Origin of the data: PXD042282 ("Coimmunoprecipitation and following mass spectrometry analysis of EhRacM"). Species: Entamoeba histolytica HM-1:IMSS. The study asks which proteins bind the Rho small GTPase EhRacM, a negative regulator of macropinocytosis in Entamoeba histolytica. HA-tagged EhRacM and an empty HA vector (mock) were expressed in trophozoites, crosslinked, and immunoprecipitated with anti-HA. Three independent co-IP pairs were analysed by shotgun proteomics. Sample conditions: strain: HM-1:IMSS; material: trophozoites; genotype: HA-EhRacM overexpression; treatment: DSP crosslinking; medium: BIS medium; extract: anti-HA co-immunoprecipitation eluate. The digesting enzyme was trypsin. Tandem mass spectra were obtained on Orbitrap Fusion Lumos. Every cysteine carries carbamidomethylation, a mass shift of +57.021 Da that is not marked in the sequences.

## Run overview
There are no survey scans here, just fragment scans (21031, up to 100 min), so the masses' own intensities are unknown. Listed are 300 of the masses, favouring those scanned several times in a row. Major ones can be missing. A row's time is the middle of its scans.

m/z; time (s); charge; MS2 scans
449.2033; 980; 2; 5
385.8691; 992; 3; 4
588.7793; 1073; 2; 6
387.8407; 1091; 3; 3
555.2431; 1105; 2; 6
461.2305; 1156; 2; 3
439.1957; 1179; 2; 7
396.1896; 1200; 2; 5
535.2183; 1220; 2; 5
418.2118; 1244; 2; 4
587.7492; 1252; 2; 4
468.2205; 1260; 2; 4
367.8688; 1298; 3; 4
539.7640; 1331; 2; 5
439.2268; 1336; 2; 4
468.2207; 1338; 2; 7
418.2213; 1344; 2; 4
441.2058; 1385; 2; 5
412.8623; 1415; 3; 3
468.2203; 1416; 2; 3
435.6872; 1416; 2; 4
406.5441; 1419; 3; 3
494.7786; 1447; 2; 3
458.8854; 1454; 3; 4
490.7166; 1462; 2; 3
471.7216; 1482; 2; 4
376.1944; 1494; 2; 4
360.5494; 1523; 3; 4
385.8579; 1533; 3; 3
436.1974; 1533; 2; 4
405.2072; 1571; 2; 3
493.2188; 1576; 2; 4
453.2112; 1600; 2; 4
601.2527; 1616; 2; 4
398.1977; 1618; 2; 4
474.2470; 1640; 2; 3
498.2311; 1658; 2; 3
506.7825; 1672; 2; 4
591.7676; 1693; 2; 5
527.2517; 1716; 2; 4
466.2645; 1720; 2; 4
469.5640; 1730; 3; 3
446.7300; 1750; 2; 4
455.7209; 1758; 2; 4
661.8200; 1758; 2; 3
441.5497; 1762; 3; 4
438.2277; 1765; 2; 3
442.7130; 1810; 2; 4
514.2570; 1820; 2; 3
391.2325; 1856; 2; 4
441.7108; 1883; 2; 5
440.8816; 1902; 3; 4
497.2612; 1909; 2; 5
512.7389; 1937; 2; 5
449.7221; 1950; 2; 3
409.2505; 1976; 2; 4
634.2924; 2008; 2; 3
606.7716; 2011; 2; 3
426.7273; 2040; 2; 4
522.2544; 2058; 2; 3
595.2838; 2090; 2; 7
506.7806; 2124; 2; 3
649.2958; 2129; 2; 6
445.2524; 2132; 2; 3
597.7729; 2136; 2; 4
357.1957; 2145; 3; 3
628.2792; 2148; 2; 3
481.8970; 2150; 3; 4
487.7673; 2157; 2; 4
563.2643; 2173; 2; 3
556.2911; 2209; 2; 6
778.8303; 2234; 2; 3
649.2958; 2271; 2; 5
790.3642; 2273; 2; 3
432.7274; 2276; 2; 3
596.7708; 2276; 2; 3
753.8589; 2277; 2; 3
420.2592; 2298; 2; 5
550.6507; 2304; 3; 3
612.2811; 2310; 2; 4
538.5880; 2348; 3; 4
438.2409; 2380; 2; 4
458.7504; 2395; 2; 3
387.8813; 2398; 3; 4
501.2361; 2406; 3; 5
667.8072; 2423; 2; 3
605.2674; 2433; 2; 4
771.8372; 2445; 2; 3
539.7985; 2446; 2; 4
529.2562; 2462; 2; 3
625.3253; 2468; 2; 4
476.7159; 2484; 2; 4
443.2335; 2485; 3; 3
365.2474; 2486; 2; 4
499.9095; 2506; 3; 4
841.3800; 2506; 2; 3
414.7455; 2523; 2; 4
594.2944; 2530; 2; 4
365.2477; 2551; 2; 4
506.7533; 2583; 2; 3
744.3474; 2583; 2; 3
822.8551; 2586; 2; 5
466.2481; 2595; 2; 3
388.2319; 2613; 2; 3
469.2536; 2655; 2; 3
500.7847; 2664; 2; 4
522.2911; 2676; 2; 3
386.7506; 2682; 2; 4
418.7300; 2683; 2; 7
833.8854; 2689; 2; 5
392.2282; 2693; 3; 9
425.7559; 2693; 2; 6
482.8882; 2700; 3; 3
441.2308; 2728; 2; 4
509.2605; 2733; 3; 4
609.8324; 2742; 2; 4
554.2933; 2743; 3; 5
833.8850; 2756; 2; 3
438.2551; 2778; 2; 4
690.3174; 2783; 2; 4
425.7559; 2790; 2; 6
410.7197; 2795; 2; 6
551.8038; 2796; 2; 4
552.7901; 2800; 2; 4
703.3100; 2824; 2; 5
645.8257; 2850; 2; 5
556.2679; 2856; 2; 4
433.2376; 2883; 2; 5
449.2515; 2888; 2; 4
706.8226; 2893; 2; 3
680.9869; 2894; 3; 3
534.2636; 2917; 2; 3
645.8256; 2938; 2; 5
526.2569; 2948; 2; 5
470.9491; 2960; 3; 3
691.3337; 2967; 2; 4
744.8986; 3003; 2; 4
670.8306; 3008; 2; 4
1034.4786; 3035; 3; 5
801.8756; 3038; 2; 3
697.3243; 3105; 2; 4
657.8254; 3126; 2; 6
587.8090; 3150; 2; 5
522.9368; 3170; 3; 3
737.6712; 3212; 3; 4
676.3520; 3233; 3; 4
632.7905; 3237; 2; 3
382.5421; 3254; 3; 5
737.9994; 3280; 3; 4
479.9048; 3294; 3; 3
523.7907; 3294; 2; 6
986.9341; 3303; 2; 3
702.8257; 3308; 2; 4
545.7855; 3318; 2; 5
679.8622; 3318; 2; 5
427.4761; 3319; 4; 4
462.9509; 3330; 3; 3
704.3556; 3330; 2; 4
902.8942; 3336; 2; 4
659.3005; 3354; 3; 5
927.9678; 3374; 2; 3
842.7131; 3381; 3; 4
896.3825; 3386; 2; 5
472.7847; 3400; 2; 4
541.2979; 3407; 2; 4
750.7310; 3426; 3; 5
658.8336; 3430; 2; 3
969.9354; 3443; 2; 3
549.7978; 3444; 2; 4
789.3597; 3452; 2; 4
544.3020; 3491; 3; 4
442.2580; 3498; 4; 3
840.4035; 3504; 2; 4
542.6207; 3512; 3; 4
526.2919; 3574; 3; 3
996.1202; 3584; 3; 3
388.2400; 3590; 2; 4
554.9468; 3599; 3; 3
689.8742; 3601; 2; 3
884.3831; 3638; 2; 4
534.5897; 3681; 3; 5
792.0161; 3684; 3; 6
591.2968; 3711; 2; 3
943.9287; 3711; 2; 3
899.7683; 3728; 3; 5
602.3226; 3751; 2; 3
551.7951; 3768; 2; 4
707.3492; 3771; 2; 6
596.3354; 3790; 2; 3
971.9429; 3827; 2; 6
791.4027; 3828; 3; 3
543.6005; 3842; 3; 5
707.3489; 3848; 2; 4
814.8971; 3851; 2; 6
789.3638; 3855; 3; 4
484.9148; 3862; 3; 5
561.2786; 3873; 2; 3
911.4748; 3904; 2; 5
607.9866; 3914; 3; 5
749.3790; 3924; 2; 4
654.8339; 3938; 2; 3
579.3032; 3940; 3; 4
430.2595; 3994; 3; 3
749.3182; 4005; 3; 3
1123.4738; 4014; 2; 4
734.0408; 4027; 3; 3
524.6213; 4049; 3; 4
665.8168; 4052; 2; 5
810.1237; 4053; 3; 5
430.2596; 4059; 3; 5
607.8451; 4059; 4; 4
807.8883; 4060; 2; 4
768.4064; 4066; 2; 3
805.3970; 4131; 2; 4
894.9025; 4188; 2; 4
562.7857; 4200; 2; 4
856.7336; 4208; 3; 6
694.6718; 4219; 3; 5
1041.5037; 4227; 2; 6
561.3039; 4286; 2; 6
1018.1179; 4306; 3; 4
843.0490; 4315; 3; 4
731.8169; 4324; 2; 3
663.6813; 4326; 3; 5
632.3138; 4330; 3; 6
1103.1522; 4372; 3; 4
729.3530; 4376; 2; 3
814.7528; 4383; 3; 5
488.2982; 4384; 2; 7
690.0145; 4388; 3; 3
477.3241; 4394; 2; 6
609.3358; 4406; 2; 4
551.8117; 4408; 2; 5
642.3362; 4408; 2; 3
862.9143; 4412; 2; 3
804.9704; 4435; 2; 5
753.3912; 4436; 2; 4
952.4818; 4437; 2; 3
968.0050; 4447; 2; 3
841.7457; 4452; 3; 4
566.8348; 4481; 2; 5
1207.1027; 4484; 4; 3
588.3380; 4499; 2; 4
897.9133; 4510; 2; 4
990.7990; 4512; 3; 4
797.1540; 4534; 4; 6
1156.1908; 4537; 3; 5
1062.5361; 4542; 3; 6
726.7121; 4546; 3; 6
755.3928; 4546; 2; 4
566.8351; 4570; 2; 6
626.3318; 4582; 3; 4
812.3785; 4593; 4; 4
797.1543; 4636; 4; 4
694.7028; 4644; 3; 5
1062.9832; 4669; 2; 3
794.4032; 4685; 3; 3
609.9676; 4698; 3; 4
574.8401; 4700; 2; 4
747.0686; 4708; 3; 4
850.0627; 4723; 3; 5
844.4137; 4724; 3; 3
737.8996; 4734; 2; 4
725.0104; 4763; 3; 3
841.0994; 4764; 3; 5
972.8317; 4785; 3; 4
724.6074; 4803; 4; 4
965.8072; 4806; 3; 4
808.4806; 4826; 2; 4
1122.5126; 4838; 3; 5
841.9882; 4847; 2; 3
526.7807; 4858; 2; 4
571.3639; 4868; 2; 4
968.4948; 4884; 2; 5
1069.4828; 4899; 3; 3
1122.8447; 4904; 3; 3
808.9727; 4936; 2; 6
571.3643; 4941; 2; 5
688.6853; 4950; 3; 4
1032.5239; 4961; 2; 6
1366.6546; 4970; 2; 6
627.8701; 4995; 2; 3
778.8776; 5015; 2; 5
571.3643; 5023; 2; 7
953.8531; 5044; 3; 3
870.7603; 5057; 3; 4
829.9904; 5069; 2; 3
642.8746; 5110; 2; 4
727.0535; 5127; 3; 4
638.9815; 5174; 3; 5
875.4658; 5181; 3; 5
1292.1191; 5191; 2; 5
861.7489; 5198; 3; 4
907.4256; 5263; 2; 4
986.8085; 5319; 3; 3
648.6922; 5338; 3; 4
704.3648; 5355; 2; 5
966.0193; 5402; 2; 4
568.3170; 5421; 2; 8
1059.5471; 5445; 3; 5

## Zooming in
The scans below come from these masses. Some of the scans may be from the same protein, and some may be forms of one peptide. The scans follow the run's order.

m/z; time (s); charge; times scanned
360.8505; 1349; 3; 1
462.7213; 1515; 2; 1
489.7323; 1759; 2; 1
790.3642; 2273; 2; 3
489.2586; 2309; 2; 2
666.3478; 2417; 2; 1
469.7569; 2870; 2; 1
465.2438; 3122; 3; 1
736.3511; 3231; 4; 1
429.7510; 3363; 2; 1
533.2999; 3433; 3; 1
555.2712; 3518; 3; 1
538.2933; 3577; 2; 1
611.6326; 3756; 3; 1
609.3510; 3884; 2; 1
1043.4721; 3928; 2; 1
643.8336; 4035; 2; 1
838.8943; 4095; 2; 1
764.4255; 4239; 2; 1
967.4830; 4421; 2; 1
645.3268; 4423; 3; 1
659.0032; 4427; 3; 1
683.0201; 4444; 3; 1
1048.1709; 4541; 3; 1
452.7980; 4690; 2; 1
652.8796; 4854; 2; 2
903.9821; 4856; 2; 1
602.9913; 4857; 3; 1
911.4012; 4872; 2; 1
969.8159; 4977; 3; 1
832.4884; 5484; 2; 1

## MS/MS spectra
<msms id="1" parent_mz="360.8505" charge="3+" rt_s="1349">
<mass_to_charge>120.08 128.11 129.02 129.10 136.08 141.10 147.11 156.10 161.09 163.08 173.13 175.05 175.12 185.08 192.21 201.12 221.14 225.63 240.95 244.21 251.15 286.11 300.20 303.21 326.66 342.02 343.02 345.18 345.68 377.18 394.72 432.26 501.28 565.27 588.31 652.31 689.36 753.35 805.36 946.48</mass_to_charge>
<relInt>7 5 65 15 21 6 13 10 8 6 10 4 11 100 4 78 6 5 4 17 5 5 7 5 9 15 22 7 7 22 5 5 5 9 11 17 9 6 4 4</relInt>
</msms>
Likeliest peptide: DIVTSDM(+15.99)KR
Chance of being right: 99%
From: AP-3 complex subunit delta (EHI_164810, C4M1X4)
Assignments: y1 175.12 | a2 201.12 | y3^2 225.63 | y2 303.21 | y5^2 326.66 | y6-64^2 345.18 | y6^2 377.18 | y4-64 501.28 | y4 565.27 | y5-64 588.31 | y5 652.31 | y6-64 689.36 | y6 753.35

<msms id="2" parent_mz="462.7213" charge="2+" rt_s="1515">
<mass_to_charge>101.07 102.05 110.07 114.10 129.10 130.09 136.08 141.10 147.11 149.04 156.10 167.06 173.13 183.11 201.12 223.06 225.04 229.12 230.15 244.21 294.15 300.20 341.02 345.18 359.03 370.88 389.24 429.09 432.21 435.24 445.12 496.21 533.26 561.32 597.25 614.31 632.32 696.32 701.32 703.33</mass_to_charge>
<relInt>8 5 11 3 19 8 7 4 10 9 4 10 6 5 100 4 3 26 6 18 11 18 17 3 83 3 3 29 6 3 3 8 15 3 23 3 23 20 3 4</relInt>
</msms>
Relative to scan 1, the neutral mass is about 156.10 Da lighter. Moved by the same mass: that scan's y2 to 147.11 (y1 here), y5 to 496.21 (y4 here), y6 to 597.25 (y5 here).
Likeliest peptide: DIVTSDM(+15.99)K
Chance of being right: 99%
From: AP-3 complex subunit delta (EHI_164810, C4M1X4)
Assignments: y1-18 129.10 | y1-17 130.09 | y1 147.11 | a2 201.12 | b2 229.12 | y2-64 230.15 | y2 294.15 | y3-64 345.18 | y4-64 432.21 | y4 496.21 | y5-64 533.26 | y5 597.25 | y6-64 632.32 | y6 696.32

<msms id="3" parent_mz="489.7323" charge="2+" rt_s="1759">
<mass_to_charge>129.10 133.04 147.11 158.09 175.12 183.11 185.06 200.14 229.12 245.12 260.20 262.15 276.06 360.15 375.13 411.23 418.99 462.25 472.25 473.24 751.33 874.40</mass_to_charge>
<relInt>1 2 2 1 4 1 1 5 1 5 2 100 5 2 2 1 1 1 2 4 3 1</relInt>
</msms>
Likeliest peptide: NICETVDK
Chance of being right: 90%
From: AP-3 complex subunit delta (EHI_164810, C4M1X4)
Assignments: y1-18 129.10 | imm(C(cam)) 133.04 | y1 147.11 | a2 200.14 | y4 462.25 | y6 751.33

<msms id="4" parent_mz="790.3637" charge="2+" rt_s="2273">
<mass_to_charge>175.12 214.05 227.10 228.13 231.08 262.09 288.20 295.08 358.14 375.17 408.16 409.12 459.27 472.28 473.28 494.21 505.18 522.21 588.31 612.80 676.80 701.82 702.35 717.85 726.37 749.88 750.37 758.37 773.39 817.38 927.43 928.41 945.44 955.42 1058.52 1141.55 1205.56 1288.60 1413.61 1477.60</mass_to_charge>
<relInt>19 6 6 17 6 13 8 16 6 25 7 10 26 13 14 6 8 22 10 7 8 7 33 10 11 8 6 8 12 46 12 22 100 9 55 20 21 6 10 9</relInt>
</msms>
Likeliest peptide: INM(+15.99)M(+15.99)IQDNEGNIR
Chance of being right: 99%
From: AP-3 complex subunit delta (EHI_164810, C4M1X4)
Assignments: y1 175.12 | b2 228.13 | internal NM(+15.99) 262.09 | y2 288.20 | internal M(+15.99)M(+15.99) 295.08 | b3-17 358.14 | b3 375.17 | internal M(+15.99)M(+15.99)I 408.16 | internal NM(+15.99)M(+15.99) 409.12 | y4 459.27 | a4 494.21 | b4-17 505.18 | b4 522.21 | y5 588.31 | y11^2 676.80 | y6 702.35 | precursor-64^2 758.37 | y7 817.38 | y8-18 927.43 | y8-17 928.41 | y8 945.44 | y9 1058.52 | y10-64 1141.55 | y10 1205.56 | y11-64 1288.60

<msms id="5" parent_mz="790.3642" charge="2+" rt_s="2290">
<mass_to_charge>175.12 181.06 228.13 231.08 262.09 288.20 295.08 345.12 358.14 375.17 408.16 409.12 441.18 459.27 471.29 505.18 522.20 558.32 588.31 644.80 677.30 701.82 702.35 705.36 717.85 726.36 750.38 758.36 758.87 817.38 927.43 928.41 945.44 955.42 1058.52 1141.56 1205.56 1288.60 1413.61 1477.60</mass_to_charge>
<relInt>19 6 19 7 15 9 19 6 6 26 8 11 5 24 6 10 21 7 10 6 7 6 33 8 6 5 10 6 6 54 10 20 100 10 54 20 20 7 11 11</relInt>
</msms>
Same precursor as scan 4 and at about the same time. The peaks in common include scan 4's y2, y4, y5, y6, y7, y8, y9 and y10.
Likeliest peptide: INM(+15.99)M(+15.99)IQDNEGNIR
Chance of being right: 99%
From: AP-3 complex subunit delta (EHI_164810, C4M1X4)
Assignments: y1 175.12 | b2 228.13 | internal NM(+15.99) 262.09 | y2 288.20 | internal M(+15.99)M(+15.99) 295.08 | b3-17 358.14 | b3 375.17 | internal M(+15.99)M(+15.99)I 408.16 | internal NM(+15.99)M(+15.99) 409.12 | y4 459.27 | b4-17 505.18 | b4 522.20 | y5 588.31 | y6 702.35 | precursor-64^2 758.36 | precursor-64^2 iso1 758.87 | y7 817.38 | y8-18 927.43 | y8-17 928.41 | y8 945.44 | y9 1058.52 | y10-64 1141.56 | y10 1205.56 | y11-64 1288.60

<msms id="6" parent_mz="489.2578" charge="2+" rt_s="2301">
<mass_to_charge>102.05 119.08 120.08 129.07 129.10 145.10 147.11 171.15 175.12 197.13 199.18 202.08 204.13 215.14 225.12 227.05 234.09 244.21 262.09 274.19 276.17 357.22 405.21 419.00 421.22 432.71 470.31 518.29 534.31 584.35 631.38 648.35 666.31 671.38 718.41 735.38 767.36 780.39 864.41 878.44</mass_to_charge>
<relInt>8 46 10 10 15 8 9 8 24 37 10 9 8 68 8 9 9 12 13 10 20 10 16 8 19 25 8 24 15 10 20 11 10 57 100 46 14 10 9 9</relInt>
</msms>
Likeliest peptide: EISNIM(+15.99)VR
Chance of being right: 99%
From: AP-3 complex subunit delta (EHI_164810, C4M1X4)
Assignments: a1 102.05 | y1 175.12 | a2 215.14 | b2-18 225.12 | y2 274.19 | y3-64 357.22 | y3 421.22 | y4-64 470.31 | y4 534.31 | y5-64 584.35 | y5 648.35 | y6-64 671.38 | y6 735.38
Looks chimeric with: TCSLIETR/2 at m/z 490.25, with b2 262.09 | y2 276.17 | y3 405.21 | y4 518.29 | y5 631.38 | y6 718.41 | y7 878.44

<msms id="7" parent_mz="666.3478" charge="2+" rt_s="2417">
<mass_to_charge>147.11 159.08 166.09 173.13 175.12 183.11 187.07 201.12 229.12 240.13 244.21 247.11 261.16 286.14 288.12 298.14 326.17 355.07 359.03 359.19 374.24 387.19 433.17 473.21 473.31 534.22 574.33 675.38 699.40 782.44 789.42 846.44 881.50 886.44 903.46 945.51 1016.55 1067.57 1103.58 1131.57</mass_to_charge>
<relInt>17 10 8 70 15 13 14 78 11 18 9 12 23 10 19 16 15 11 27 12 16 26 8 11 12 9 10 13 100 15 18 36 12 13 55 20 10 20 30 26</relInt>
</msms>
Likeliest peptide: VTGEVM(+15.99)PEVINK
Chance of being right: 99%
From: AP-3 complex subunit delta (EHI_164810, C4M1X4)
Assignments: y1 147.11 | internal TG 159.08 | a2 173.13 | b2-18 183.11 | internal GE 187.07 | b2 201.12 | internal EV 229.12 | b3-18 240.13 | internal VM(+15.99) 247.11 | y2 261.16 | internal GEV 286.14 | internal TGE 288.12 | internal PEV 326.17 | a4 359.19 | y3 374.24 | b4 387.19 | internal GEVM(+15.99) 433.17 | internal EVM(+15.99)P 473.21 | y4 473.31 | y6 699.40 | y7-64 782.44 | y7 846.44 | y8-64 881.50 | y8 945.51 | y10-64 1067.57 | y10 1131.57

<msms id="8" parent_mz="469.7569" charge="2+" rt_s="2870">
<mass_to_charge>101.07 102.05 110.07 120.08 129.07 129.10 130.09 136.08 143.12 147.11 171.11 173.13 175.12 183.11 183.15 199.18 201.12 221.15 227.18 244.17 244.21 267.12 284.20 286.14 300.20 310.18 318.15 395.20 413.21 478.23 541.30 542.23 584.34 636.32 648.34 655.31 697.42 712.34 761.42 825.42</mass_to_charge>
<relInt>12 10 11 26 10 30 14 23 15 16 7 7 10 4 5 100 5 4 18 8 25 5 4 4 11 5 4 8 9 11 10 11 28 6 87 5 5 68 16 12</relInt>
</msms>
Likeliest peptide: LLGLM(+15.99)M(+15.99)TK
Chance of being right: 99%
From: AP-3 complex subunit delta (EHI_164810, C4M1X4)
Assignments: y1-18 129.10 | y1-17 130.09 | y1 147.11 | a2 199.18 | b2 227.18 | b3 284.20 | internal GLM(+15.99) 318.15 | y3 395.20 | y7^2 413.21 | y4-64 478.23 | y4 542.23 | y6-64 648.34 | y5 655.31 | y6 712.34 | y7-64 761.42 | y7 825.42

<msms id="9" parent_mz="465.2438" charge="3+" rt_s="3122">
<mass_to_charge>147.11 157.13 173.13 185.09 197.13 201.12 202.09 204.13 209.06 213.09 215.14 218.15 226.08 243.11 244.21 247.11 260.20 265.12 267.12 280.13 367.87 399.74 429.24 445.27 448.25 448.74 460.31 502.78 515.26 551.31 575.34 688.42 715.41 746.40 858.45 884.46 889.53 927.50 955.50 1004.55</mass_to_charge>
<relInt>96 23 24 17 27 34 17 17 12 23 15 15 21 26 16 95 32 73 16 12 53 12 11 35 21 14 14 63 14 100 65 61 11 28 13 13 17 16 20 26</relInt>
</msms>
Likeliest peptide: EYPDALRPSFAK
Chance of being right: 90%
From: AP-3 complex subunit delta (EHI_164810, C4M1X4)
Assignments: y1 147.11 | y2-17 201.12 | y2 218.15 | a2 265.12 | y10^3 367.87 | y8^2 445.27 | y9^2 502.78 | y10^2 551.31 | y8 889.53 | y9 1004.55

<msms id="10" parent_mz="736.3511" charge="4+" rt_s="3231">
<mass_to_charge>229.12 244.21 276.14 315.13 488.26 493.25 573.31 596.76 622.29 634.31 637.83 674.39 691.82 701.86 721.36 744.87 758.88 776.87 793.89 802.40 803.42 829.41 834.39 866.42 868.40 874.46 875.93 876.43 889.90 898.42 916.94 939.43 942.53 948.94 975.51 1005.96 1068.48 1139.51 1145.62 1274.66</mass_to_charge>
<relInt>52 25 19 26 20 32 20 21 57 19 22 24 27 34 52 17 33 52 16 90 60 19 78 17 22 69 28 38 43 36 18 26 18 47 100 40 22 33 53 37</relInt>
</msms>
Likeliest peptide: VEM(+15.99)KPVEM(+15.99)DTFSNGAEGLTAEEELRK
Chance of being right: 90%
From: AP-3 complex subunit delta (EHI_164810, C4M1X4)
Assignments: b2 229.12 | internal M(+15.99)K 276.14 | internal GAEG 315.13 | y8^2 488.26 | y10^2 573.31 | b10^2 596.76 | y11^2 637.83 | y5 674.39 | y13^2 701.86 | y14^2 758.88 | y15-17^2 793.89 | y15^2 802.40 | y6 803.42 | b7 829.41 | y7 874.46 | y16^2 875.93 | y16^2 iso1 876.43 | y8 975.51 | y10 1145.62 | y11 1274.66

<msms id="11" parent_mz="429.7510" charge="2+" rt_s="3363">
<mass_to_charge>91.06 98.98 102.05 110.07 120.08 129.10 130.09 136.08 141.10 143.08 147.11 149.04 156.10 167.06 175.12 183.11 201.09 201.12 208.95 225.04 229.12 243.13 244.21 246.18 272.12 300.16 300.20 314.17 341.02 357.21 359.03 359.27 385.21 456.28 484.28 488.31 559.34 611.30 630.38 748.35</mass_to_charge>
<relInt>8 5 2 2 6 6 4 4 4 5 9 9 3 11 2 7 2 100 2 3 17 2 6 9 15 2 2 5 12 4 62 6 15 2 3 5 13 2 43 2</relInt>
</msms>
Likeliest peptide: DLAAELVK
Chance of being right: 99%
From: AP-3 complex subunit delta (EHI_164810, C4M1X4)
Assignments: imm(E) 102.05 | y1-18 129.10 | y1-17 130.09 | internal AA 143.08 | y1 147.11 | internal AE 201.09 | a2 201.12 | b2 229.12 | internal EL 243.13 | y2 246.18 | internal AAE 272.12 | b3 300.16 | internal AEL 314.17 | y3 359.27 | internal LAAE 385.21 | y4 488.31 | y5 559.34 | y6 630.38

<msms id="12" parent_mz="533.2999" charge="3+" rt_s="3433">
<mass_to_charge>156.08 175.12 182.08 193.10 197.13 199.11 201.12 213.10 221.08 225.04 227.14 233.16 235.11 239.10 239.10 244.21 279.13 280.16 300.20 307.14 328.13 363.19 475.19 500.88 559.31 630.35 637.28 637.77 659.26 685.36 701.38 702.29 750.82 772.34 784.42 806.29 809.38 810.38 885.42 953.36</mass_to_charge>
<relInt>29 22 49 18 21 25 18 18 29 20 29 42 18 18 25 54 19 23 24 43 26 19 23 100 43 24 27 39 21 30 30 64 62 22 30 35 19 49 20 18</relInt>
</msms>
Likeliest peptide: DKLAQIDLAAPVSEK
Chance of being right: 90%
From: AP-3 complex subunit delta (EHI_164810, C4M1X4)
Assignments: y5^2 280.16 | y3 363.19 | y5 559.31 | y6 630.35 | y7 701.38 | b7 784.42

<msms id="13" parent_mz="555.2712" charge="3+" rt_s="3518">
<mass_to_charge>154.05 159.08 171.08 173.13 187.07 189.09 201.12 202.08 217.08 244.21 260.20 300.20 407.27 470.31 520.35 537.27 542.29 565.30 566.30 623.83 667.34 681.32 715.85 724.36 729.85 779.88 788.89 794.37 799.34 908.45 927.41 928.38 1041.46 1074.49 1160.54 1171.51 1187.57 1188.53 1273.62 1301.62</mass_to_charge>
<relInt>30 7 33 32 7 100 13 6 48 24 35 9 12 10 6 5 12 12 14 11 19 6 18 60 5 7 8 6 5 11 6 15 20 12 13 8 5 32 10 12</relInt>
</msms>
Likeliest peptide: SENSYYRDELFLK
Chance of being right: 99%
From: AP-3 complex subunit delta (EHI_164810, C4M1X4)
Assignments: a2 189.09 | internal NS 202.08 | b2 217.08 | y2 260.20 | y3 407.27 | y4 520.35 | y8^2 542.29 | y9^2 623.83 | y10^2 667.34 | y11-17^2 715.85 | y11^2 724.36 | y12-18^2 779.88 | y12^2 788.89

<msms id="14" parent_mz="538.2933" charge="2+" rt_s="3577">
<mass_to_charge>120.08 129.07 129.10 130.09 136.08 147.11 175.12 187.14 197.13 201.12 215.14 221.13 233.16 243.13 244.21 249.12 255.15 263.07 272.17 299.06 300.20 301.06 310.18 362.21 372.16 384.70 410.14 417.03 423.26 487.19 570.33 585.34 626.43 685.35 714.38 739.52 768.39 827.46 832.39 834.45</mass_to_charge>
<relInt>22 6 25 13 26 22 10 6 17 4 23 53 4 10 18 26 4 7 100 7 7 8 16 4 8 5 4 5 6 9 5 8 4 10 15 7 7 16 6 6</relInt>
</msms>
Likeliest peptide: TFIEVVDPR
Chance of being right: 99%
From: AP-3 complex subunit delta (EHI_164810, C4M1X4)
Assignments: imm(F) 120.08 | y1 175.12 | a2 221.13 | b2 249.12 | y2-17 255.15 | y2 272.17 | b3 362.21 | y5 585.34 | y6 714.38 | y7 827.46
Looks chimeric with: EIM(+15.99)DFLYK/2 at m/z 537.76, with y1 147.11 | b2 243.13 | y2 310.18 | y3 423.26 | y4 570.33 | y5 685.35 | y6 832.39

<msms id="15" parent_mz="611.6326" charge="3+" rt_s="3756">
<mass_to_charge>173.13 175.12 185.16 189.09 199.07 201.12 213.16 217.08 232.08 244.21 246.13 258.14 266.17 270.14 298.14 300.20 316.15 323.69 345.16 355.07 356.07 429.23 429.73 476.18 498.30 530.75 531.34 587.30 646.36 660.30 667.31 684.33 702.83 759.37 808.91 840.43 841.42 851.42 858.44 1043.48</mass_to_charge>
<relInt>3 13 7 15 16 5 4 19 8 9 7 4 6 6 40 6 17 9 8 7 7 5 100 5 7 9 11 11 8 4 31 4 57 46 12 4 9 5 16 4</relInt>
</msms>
Likeliest peptide: DTVLACLSDPDDSLRR
Chance of being right: 99%
From: AP-3 complex subunit delta (EHI_164810, C4M1X4)
Assignments: internal TV-28 173.13 | y1 175.12 | internal VL-28 185.16 | a2 189.09 | b2-18 199.07 | internal TV 201.12 | internal VL 213.16 | b2 217.08 | internal AC 232.08 | y4^2 266.17 | b3-18 298.14 | b3 316.15 | y5^2 323.69 | internal LAC 345.16 | b4 429.23 | y7^2 429.73 | internal CLSD 476.18 | y9^2 530.75 | y4 531.34 | y10^2 587.30 | y5 646.36 | b6 660.30 | y11^2 667.31 | internal PDDSLR 684.33 | y12^2 702.83 | y13^2 759.37 | y14^2 808.91 | y7-18 840.43 | y7-17 841.42 | y7 858.44 | y9-17 1043.48

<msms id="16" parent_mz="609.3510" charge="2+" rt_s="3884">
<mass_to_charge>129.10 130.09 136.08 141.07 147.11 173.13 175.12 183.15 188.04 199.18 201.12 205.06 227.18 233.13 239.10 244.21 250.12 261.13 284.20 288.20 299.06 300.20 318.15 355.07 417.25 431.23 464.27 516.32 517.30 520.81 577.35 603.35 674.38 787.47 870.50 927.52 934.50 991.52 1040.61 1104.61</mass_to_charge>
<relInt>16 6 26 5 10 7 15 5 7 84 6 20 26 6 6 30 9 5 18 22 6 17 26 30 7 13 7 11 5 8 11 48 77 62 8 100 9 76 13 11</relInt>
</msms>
Likeliest peptide: ILGM(+15.99)LASVELR
Chance of being right: 99%
From: AP-3 complex subunit delta (EHI_164810, C4M1X4)
Assignments: y1 175.12 | a2 199.18 | internal GM(+15.99) 205.06 | b2 227.18 | internal M(+15.99)L-28 233.13 | internal M(+15.99)L 261.13 | b3 284.20 | y2 288.20 | internal LGM(+15.99) 318.15 | y3 417.25 | b4 431.23 | y4 516.32 | precursor-64^2 577.35 | y5 603.35 | y6 674.38 | y7 787.47 | y8-64 870.50 | y9-64 927.52 | y8 934.50 | y9 991.52 | y10-64 1040.61 | y10 1104.61

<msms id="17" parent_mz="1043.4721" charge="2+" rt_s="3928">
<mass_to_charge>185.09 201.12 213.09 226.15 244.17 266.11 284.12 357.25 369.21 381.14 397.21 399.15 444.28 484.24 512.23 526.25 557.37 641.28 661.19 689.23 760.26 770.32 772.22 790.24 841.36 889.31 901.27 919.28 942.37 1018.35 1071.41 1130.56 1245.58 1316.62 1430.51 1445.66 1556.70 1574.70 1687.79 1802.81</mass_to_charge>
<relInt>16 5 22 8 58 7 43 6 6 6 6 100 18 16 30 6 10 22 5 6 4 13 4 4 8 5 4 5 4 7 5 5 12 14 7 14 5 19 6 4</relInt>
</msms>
Likeliest peptide: DPADIEEADDDDEVISIPK
Chance of being right: 99%
From: AP-3 complex subunit delta (EHI_164810, C4M1X4)
Assignments: a2 185.09 | internal IS 201.12 | b2 213.09 | y2-18 226.15 | y2 244.17 | b3-18 266.11 | b3 284.12 | y3 357.25 | b4-18 381.14 | internal PADI 397.21 | b4 399.15 | y4 444.28 | a5 484.24 | b5 512.23 | internal PADIE 526.25 | y5 557.37 | b6 641.28 | b7 770.32 | b8 841.36 | b10 1071.41 | y10 1130.56 | y11 1245.58 | y12 1316.62 | b13 1430.51 | y13 1445.66 | y14-18 1556.70 | y14 1574.70 | y15 1687.79 | y16 1802.81

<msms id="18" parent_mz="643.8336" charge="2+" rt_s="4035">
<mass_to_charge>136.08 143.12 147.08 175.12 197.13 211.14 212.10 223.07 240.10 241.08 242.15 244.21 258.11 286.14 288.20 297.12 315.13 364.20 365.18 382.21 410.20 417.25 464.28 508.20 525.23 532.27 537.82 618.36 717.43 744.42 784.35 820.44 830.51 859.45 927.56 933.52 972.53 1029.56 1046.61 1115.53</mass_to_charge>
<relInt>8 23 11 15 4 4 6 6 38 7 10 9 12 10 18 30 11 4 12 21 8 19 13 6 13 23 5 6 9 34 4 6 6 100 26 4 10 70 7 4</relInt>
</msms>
Likeliest peptide: EQGIDVIDELR
Chance of being right: 99%
From: AP-3 complex subunit delta (EHI_164810, C4M1X4)
Assignments: y1 175.12 | b2-18 240.10 | b2-17 241.08 | b2 258.11 | internal GID 286.14 | y2 288.20 | b3-18 297.12 | b3 315.13 | b4-18 410.20 | y3 417.25 | b5-18 525.23 | y4 532.27 | y6 744.42 | y7 859.45 | y8 972.53 | y9 1029.56

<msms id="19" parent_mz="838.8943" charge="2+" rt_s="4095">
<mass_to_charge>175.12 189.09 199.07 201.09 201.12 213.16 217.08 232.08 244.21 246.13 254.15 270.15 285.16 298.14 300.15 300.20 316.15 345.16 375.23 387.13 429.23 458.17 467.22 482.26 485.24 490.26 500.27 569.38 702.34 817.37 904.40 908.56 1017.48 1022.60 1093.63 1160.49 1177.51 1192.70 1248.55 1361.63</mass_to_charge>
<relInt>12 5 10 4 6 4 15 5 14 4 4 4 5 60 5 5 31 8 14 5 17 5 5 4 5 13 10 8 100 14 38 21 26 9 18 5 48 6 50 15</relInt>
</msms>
Relative to scan 15, this peptide measures about 156.10 Da lighter. Shared peaks include scan 15's b2, b3, b4 and y1. Moved by the same mass: scan 15's y4 to 375.23 (y3 here), y5 to 490.26 (y4 here), y7 to 702.34 (y6 here).
Likeliest peptide: DTVLACLSDPDDSLR
Chance of being right: 99%
From: AP-3 complex subunit delta (EHI_164810, C4M1X4)
Assignments: y1 175.12 | a2 189.09 | b2-18 199.07 | internal TV 201.12 | internal VL 213.16 | b2 217.08 | internal AC 232.08 | b3-18 298.14 | b3 316.15 | internal LAC 345.16 | y3 375.23 | b4 429.23 | b5-18 482.26 | y4 490.26 | b5 500.27 | y6 702.34 | y7 817.37 | y8 904.40 | y9 1017.48 | y10-17 1160.49 | y10 1177.51 | y11 1248.55 | y12 1361.63

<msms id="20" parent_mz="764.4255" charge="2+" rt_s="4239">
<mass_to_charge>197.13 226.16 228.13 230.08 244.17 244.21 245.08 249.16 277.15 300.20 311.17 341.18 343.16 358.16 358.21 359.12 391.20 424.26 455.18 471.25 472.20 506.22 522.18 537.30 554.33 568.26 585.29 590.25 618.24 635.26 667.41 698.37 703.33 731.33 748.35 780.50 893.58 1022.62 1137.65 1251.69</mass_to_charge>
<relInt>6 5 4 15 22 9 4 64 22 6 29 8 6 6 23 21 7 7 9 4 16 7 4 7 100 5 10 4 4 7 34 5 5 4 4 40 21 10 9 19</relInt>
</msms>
Likeliest peptide: YLNDEILLPVNPK
Chance of being right: 99%
From: AP-3 complex subunit delta (EHI_164810, C4M1X4)
Assignments: internal PV 197.13 | y2-18 226.16 | internal LN 228.13 | internal ND 230.08 | y2 244.17 | internal DE 245.08 | a2 249.16 | b2 277.15 | internal PVN 311.17 | y3-17 341.18 | internal LND 343.16 | internal DEI 358.16 | y3 358.21 | internal NDE 359.12 | b3 391.20 | internal LPVN 424.26 | internal DEIL 471.25 | internal LNDE 472.20 | b4 506.22 | y5-17 537.30 | y5 554.33 | b5-17 618.24 | b5 635.26 | y6 667.41 | b6-17 731.33 | b6 748.35 | y7 780.50 | y8 893.58 | y9 1022.62 | y10 1137.65 | y11 1251.69

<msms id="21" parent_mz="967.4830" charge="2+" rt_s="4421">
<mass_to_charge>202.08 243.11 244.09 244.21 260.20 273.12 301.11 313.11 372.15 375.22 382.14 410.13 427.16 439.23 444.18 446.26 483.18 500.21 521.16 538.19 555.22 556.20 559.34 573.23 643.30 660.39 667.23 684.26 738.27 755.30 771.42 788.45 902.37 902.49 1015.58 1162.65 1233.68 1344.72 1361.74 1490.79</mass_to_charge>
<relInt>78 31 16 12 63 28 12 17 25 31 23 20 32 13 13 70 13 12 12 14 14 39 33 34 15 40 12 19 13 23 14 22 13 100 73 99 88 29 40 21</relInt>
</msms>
Likeliest peptide: SNAGNEQAFINQTIADIK
Chance of being right: 99%
From: AP-3 complex subunit delta (EHI_164810, C4M1X4)
Assignments: b2 202.08 | internal NQ 243.11 | internal NE 244.09 | y2 260.20 | b3 273.12 | internal GNE 301.11 | b4-17 313.11 | internal NEQ 372.15 | y3 375.22 | b5-17 427.16 | b5 444.18 | y4 446.26 | b6-18 555.22 | b6-17 556.20 | y5 559.34 | b6 573.23 | y6 660.39 | b7-17 684.26 | b8-17 755.30 | y7-17 771.42 | y7 788.45 | b9-17 902.37 | y8 902.49 | y9 1015.58 | y10 1162.65 | y11 1233.68 | y12-17 1344.72 | y12 1361.74 | y13 1490.79

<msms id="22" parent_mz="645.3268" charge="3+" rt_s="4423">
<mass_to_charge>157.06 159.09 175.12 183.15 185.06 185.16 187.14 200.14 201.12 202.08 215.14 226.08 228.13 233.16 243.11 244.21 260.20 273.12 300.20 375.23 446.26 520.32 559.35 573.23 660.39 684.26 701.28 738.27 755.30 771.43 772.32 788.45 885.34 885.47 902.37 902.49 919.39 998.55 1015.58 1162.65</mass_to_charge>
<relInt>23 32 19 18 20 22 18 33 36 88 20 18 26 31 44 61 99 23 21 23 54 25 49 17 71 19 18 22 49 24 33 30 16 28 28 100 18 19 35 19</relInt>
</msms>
The same neutral mass as scan 21, in a different charge state and at about the same time. Recurring here: that scan's y3, y4, y5, y6, y7, y8, y9 and y10.
Likeliest peptide: SNAGNEQAFINQTIADIK
Chance of being right: 99%
From: AP-3 complex subunit delta (EHI_164810, C4M1X4)
Assignments: b2-17 185.06 | internal TI-28 187.14 | internal IN-28 200.14 | b2 202.08 | internal TI 215.14 | internal IN 228.13 | internal NQ 243.11 | y2 260.20 | b3 273.12 | y3 375.23 | y4 446.26 | y5 559.35 | b6 573.23 | y6 660.39 | b7-17 684.26 | b7 701.28 | b8-17 755.30 | y7-17 771.43 | b8 772.32 | y7 788.45 | y8-17 885.47 | b9-17 902.37 | y8 902.49 | b9 919.39 | y9-17 998.55 | y9 1015.58 | y10 1162.65

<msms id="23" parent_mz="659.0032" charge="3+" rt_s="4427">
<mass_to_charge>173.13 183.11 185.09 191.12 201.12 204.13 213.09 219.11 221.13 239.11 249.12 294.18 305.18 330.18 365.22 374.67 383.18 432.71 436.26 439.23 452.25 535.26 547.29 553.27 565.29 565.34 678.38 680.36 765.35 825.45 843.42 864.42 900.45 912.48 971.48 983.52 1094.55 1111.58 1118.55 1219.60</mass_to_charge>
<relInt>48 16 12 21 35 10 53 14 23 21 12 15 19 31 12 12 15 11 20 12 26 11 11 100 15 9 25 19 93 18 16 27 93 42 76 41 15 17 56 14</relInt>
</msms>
Likeliest peptide: HTSLNPDVQASFLEAAFK
Chance of being right: 99%
From: AP-3 complex subunit delta (EHI_164810, C4M1X4)
Assignments: y3^2 183.11 | internal PD-28 185.09 | internal AF-28 191.12 | internal PD 213.09 | internal AF 219.11 | b2 239.11 | y2 294.18 | y3 365.22 | b7-17^2 374.67 | b7^2 383.18 | b8^2 432.71 | y4 436.26 | b4 439.23 | b5-18 535.26 | y5-18 547.29 | b5 553.27 | y6 678.38 | b7 765.35 | y7 825.45 | b8 864.42 | y8 912.48 | y9 983.52 | y10-17 1094.55 | y10 1111.58
Looks chimeric with: VTFAGYDIFTGK/2 at m/z 659.84, with b2 201.12 | y2 204.13 | y3 305.18 | y4 452.25 | y5 565.34 | y6 680.36 | y7 843.42 | y8 900.45 | y9 971.48 | y10 1118.55 | y11 1219.60

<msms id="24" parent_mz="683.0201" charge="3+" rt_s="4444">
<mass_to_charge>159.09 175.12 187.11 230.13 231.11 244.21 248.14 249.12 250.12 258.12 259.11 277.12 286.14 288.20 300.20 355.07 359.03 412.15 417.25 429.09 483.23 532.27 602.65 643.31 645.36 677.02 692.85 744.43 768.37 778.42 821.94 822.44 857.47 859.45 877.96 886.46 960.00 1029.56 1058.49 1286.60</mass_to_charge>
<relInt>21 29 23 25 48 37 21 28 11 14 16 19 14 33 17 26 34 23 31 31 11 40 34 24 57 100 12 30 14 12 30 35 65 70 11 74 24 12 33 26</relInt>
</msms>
Relative to scan 18, the neutral mass is about 760.39 Da heavier. The peaks in common include that scan's y1, y2, y3, y4, y6, y7 and y9.
Likeliest peptide: QFESLREQGIDVIDELR
Chance of being right: 99%
From: AP-3 complex subunit delta (EHI_164810, C4M1X4)
Assignments: y1 175.12 | a2 248.14 | internal FE-28 249.12 | b2-18 258.12 | b2-17 259.11 | internal FE 277.12 | internal GID 286.14 | y2 288.20 | y3 417.25 | y4 532.27 | b11-18^2 643.31 | y5 645.36 | precursor-18^3 677.02 | b12-18^2 692.85 | y6 744.43 | y13^2 778.42 | y14^2 821.94 | y14^2 iso1 822.44 | y7 859.45 | y15^2 886.46 | y16^2 960.00 | y9 1029.56 | b9-17 1058.49 | b11-17 1286.60

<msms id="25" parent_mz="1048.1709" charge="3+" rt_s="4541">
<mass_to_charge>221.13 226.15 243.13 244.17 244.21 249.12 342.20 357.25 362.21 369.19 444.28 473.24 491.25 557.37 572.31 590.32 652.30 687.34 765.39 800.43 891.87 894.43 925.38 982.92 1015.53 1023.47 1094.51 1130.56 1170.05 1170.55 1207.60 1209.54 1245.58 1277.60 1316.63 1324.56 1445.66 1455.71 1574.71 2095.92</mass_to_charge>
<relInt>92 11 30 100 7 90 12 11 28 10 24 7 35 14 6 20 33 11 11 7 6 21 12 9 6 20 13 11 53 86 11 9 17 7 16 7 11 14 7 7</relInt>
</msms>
Compared with scan 17, the neutral mass is about 1056.56 Da heavier. Shared peaks include that scan's y3, y4, y5, y10, y11, y12, y13 and y14. Moved by the same mass: that scan's b4 to 1455.71 (b13 here).
Likeliest peptide: TFIEVVDPRDPADIEEADDDDEVISIPK
Chance of being right: 99%
From: AP-3 complex subunit delta (EHI_164810, C4M1X4)
Assignments: a2 221.13 | y2-18 226.15 | internal IE 243.13 | y2 244.17 | b2 249.12 | internal IEV 342.20 | y3 357.25 | b3 362.21 | internal DPR 369.19 | y4 444.28 | b4-18 473.24 | b4 491.25 | y5 557.37 | b5-18 572.31 | b5 590.32 | internal PRDPAD 652.30 | y9 1015.53 | y10 1130.56 | y21^2 1170.05 | y21^2 iso1 1170.55 | y11 1245.58 | y12 1316.63 | y13 1445.66 | b13 1455.71 | y14 1574.71

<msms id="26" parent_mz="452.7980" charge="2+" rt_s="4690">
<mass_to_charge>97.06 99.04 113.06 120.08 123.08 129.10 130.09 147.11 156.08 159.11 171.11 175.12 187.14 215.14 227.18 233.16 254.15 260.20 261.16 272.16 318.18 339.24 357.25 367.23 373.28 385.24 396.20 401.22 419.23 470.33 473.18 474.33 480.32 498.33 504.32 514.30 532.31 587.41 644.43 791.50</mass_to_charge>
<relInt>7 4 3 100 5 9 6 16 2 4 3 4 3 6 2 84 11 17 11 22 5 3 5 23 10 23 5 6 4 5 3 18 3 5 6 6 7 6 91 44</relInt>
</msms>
Likeliest peptide: LFGITLLK
Chance of being right: 99%
From: AP-3 complex subunit delta (EHI_164810, C4M1X4)
Assignments: imm(F) 120.08 | y1-18 129.10 | y1-17 130.09 | y1 147.11 | internal GI 171.11 | internal IT-28 187.14 | internal IT 215.14 | internal LL 227.18 | a2 233.16 | internal GIT-18 254.15 | y2 260.20 | b2 261.16 | internal GIT 272.16 | b3 318.18 | y3 373.28 | internal GITL 385.24 | internal FGIT 419.23 | y4 474.33 | a5 504.32 | b5-18 514.30 | b5 532.31 | y5 587.41 | y6 644.43 | y7 791.50

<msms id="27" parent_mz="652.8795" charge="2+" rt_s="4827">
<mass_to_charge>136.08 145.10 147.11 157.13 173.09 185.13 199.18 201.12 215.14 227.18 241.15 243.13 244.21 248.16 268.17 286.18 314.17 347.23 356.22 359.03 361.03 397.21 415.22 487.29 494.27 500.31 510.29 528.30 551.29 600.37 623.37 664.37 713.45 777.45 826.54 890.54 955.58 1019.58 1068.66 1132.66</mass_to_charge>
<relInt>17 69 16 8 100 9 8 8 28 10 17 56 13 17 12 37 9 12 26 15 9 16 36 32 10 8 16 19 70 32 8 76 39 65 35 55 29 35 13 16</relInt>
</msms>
Likeliest peptide: TALELLIGM(+15.99)VTK
Chance of being right: 99%
From: AP-3 complex subunit delta (EHI_164810, C4M1X4)
Assignments: a2 145.10 | y1 147.11 | internal AL-28 157.13 | b2 173.09 | internal AL 185.13 | internal LL-28 199.18 | internal VT 201.12 | internal LE-28 215.14 | internal LL 227.18 | internal LE 243.13 | y2 248.16 | b3-18 268.17 | b3 286.18 | internal ALE 314.17 | y3 347.23 | internal LEL 356.22 | b4-18 397.21 | b4 415.22 | y5-64 487.29 | y4 494.27 | a5 500.31 | y9^2 510.29 | b5 528.30 | y5 551.29 | y6-64 600.37 | b6-18 623.37 | y6 664.37 | y7-64 713.45 | y7 777.45 | y8-64 826.54 | y8 890.54 | y9-64 955.58 | y9 1019.58 | y10-64 1068.66 | y10 1132.66

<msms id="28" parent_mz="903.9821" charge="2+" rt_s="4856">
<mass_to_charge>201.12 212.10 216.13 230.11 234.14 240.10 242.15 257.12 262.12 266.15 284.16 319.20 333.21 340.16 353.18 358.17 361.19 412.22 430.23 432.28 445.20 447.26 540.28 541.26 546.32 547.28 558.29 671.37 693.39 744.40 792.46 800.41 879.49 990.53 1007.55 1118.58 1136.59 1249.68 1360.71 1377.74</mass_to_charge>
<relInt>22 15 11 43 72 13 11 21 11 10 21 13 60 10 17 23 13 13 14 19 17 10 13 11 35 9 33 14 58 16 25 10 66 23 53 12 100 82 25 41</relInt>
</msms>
Likeliest peptide: LSTQQLEQSVFNVVSK
Chance of being right: 99%
From: AP-3 complex subunit delta (EHI_164810, C4M1X4)
Assignments: b2 201.12 | internal TQ-18 212.10 | y2-18 216.13 | internal TQ 230.11 | y2 234.14 | internal QL 242.15 | internal QQ 257.12 | internal FN 262.12 | b3-18 284.16 | y3 333.21 | internal TQQ-18 340.16 | internal TQQ 358.17 | internal VFN 361.19 | b4-18 412.22 | b4 430.23 | y4 432.28 | internal STQQ 445.20 | b5-18 540.28 | b5-17 541.26 | y5 546.32 | b5 558.29 | b6 671.37 | y6 693.39 | y13-18^2 744.40 | y7 792.46 | b7 800.41 | y8 879.49 | y9-17 990.53 | y9 1007.55 | y10-18 1118.58 | y10 1136.59 | y11 1249.68 | y12-17 1360.71 | y12 1377.74

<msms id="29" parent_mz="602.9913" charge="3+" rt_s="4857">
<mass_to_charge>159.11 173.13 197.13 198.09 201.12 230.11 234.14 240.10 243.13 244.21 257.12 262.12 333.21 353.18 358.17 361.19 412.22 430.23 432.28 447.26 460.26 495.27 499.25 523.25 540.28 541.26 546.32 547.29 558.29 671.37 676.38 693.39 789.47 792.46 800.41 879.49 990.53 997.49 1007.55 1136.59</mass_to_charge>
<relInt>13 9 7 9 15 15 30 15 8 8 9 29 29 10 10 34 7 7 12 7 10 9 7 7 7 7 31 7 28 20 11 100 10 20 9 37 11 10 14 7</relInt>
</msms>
Same neutral mass as scan 28, at another charge and at about the same time. The peaks in common include that scan's y3, y4, y5, y6, y7, y8, y9 and y10.
Likeliest peptide: LSTQQLEQSVFNVVSK
Chance of being right: 99%
From: AP-3 complex subunit delta (EHI_164810, C4M1X4)
Assignments: a2 173.13 | b2 201.12 | internal TQ 230.11 | y2 234.14 | internal LE 243.13 | internal QQ 257.12 | internal FN 262.12 | y3 333.21 | internal TQQ 358.17 | internal VFN 361.19 | b4-18 412.22 | b4 430.23 | y4 432.28 | internal VFNV 460.26 | y9-18^2 495.27 | internal QQLE 499.25 | b5-18 540.28 | b5-17 541.26 | y5 546.32 | b5 558.29 | b6 671.37 | y6 693.39 | y7 792.46 | b7 800.41 | y8 879.49 | y9-17 990.53 | b9-18 997.49 | y9 1007.55 | y10 1136.59

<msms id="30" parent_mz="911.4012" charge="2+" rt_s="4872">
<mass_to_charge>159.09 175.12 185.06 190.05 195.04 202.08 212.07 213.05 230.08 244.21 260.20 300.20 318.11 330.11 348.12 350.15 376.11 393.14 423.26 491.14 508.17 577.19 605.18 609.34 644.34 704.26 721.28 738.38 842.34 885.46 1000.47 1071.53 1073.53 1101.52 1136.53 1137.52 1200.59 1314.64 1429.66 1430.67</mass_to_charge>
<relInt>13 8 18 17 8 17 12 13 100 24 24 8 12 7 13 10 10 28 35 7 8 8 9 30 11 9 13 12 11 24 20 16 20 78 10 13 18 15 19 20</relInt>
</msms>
Likeliest peptide: DNYDNVTDFEWYLK
Chance of being right: 99%
From: AP-3 complex subunit delta (EHI_164810, C4M1X4)
Assignments: imm(W) 159.09 | a2 202.08 | b2-18 212.07 | b2-17 213.05 | b2 230.08 | y2 260.20 | internal WY 350.15 | b3-17 376.11 | b3 393.14 | y3 423.26 | b4-17 491.14 | b4 508.17 | b5-17 605.18 | y4 609.34 | b6-17 704.26 | b6 721.28 | y5 738.38 | y6 885.46 | y7 1000.47 | y8 1101.52 | y9 1200.59 | y10 1314.64 | y11 1429.66 | y11 iso1 1430.67

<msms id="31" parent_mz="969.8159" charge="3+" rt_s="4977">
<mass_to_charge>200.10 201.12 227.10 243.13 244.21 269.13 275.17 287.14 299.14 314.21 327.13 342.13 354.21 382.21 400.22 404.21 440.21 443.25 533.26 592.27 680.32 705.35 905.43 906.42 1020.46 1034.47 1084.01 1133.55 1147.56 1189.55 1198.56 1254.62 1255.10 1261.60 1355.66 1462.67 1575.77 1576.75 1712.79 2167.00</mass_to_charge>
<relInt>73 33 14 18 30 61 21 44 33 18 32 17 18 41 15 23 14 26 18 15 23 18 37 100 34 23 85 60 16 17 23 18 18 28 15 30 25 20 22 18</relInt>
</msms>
Likeliest peptide: AQSLIEVPEDLHLDDVINPEFEEAGK
Chance of being right: 99%
From: AP-3 complex subunit delta (EHI_164810, C4M1X4)
Assignments: b2 200.10 | internal SL 201.12 | internal PE 227.10 | internal IE 243.13 | b3-18 269.13 | y3 275.17 | b3 287.14 | internal SLI 314.21 | internal PED 342.13 | b4-18 382.21 | b4 400.22 | y4 404.21 | internal SLIE 443.25 | y5 533.26 | internal PEDLH 592.27 | y6 680.32 | internal PEDLHL 705.35 | y8 906.42 | y9 1020.46 | y19^2 1084.01 | y10 1133.55 | y21-17^2 1189.55 | y22^2 1254.62 | y13 1462.67 | y14 1575.77 | y15 1712.79 | y19 2167.00

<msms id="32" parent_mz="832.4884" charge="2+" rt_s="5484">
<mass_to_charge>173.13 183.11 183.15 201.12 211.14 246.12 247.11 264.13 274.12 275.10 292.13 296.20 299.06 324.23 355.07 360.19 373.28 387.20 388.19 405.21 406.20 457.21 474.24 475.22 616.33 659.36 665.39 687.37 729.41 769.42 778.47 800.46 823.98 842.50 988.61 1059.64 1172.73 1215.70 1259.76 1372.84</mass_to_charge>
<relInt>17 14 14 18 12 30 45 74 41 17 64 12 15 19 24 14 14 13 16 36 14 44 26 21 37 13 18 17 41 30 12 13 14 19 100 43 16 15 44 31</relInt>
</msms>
Likeliest peptide: QYISLAPILYEIIK
Chance of being right: 99%
From: AP-3 complex subunit delta (EHI_164810, C4M1X4)
Assignments: internal IS-28 173.13 | internal IS-18 183.11 | internal PI-28 183.15 | internal IS 201.12 | internal PI 211.14 | a2 264.13 | b2-18 274.12 | b2-17 275.10 | b2 292.13 | internal PIL 324.23 | y3 373.28 | b3-18 387.20 | b3-17 388.19 | b3 405.21 | internal LYE 406.20 | b4-18 474.24 | b4-17 475.22 | internal PILYE 616.33 | y5 665.39 | internal PILYEI 729.41 | y6 778.47 | y8 988.61 | y9 1059.64 | y10 1172.73 | y11 1259.76 | y12 1372.84

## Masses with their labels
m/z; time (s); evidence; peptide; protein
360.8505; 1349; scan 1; DIVTSDM(+15.99)KR; AP-3 complex subunit delta (C4M1X4)
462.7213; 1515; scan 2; DIVTSDM(+15.99)K; AP-3 complex subunit delta (C4M1X4)
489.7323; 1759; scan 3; NICETVDK; AP-3 complex subunit delta (C4M1X4)
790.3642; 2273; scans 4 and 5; INM(+15.99)M(+15.99)IQDNEGNIR; AP-3 complex subunit delta (C4M1X4)
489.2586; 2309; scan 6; EISNIM(+15.99)VR; AP-3 complex subunit delta (C4M1X4)
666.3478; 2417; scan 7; VTGEVM(+15.99)PEVINK; AP-3 complex subunit delta (C4M1X4)
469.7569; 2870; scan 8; LLGLM(+15.99)M(+15.99)TK; AP-3 complex subunit delta (C4M1X4)
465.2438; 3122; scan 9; EYPDALRPSFAK; AP-3 complex subunit delta (C4M1X4)
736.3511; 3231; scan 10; VEM(+15.99)KPVEM(+15.99)DTFSNGAEGLTAEEELRK; AP-3 complex subunit delta (C4M1X4)
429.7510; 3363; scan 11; DLAAELVK; AP-3 complex subunit delta (C4M1X4)
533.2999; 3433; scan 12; DKLAQIDLAAPVSEK; AP-3 complex subunit delta (C4M1X4)
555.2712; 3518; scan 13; SENSYYRDELFLK; AP-3 complex subunit delta (C4M1X4)
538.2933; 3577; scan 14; TFIEVVDPR; AP-3 complex subunit delta (C4M1X4)
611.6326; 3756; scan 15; DTVLACLSDPDDSLRR; AP-3 complex subunit delta (C4M1X4)
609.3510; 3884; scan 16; ILGM(+15.99)LASVELR; AP-3 complex subunit delta (C4M1X4)
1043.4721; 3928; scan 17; DPADIEEADDDDEVISIPK; AP-3 complex subunit delta (C4M1X4)
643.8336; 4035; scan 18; EQGIDVIDELR; AP-3 complex subunit delta (C4M1X4)
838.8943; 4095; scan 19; DTVLACLSDPDDSLR; AP-3 complex subunit delta (C4M1X4)
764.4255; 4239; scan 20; YLNDEILLPVNPK; AP-3 complex subunit delta (C4M1X4)
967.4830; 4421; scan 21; SNAGNEQAFINQTIADIK; AP-3 complex subunit delta (C4M1X4)
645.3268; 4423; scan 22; SNAGNEQAFINQTIADIK; AP-3 complex subunit delta (C4M1X4)
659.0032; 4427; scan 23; HTSLNPDVQASFLEAAFK; AP-3 complex subunit delta (C4M1X4)
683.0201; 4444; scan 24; QFESLREQGIDVIDELR; AP-3 complex subunit delta (C4M1X4)
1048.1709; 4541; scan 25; TFIEVVDPRDPADIEEADDDDEVISIPK; AP-3 complex subunit delta (C4M1X4)
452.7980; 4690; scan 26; LFGITLLK; AP-3 complex subunit delta (C4M1X4)
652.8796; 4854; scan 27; TALELLIGM(+15.99)VTK; AP-3 complex subunit delta (C4M1X4)
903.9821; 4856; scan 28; LSTQQLEQSVFNVVSK; AP-3 complex subunit delta (C4M1X4)
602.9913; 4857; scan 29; LSTQQLEQSVFNVVSK; AP-3 complex subunit delta (C4M1X4)
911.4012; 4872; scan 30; DNYDNVTDFEWYLK; AP-3 complex subunit delta (C4M1X4)
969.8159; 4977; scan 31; AQSLIEVPEDLHLDDVINPEFEEAGK; AP-3 complex subunit delta (C4M1X4)
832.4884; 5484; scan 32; QYISLAPILYEIIK; AP-3 complex subunit delta (C4M1X4)

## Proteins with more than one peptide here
- Scans 1, 2, 3, 4, 5, 6, 7, 8, 9, 10, 11, 12, 13, 14, 15, 16, 17, 18, 19, 20, 21, 22, 23, 24, 25, 26, 27, 28, 29, 30, 31 and 32: 29 peptides of AP-3 complex subunit delta (EHI_164810, C4M1X4). These scans cover residues 30-47, 49-57, 148-155, 178-189, 219-232, 249-259, 306-318, 324-331, 341-368, 370-377, 385-397, 405-418, 423-446, 452-459, 508-553, 596-651, 707-732, 754-765 and 777-791 of its 1030 residues.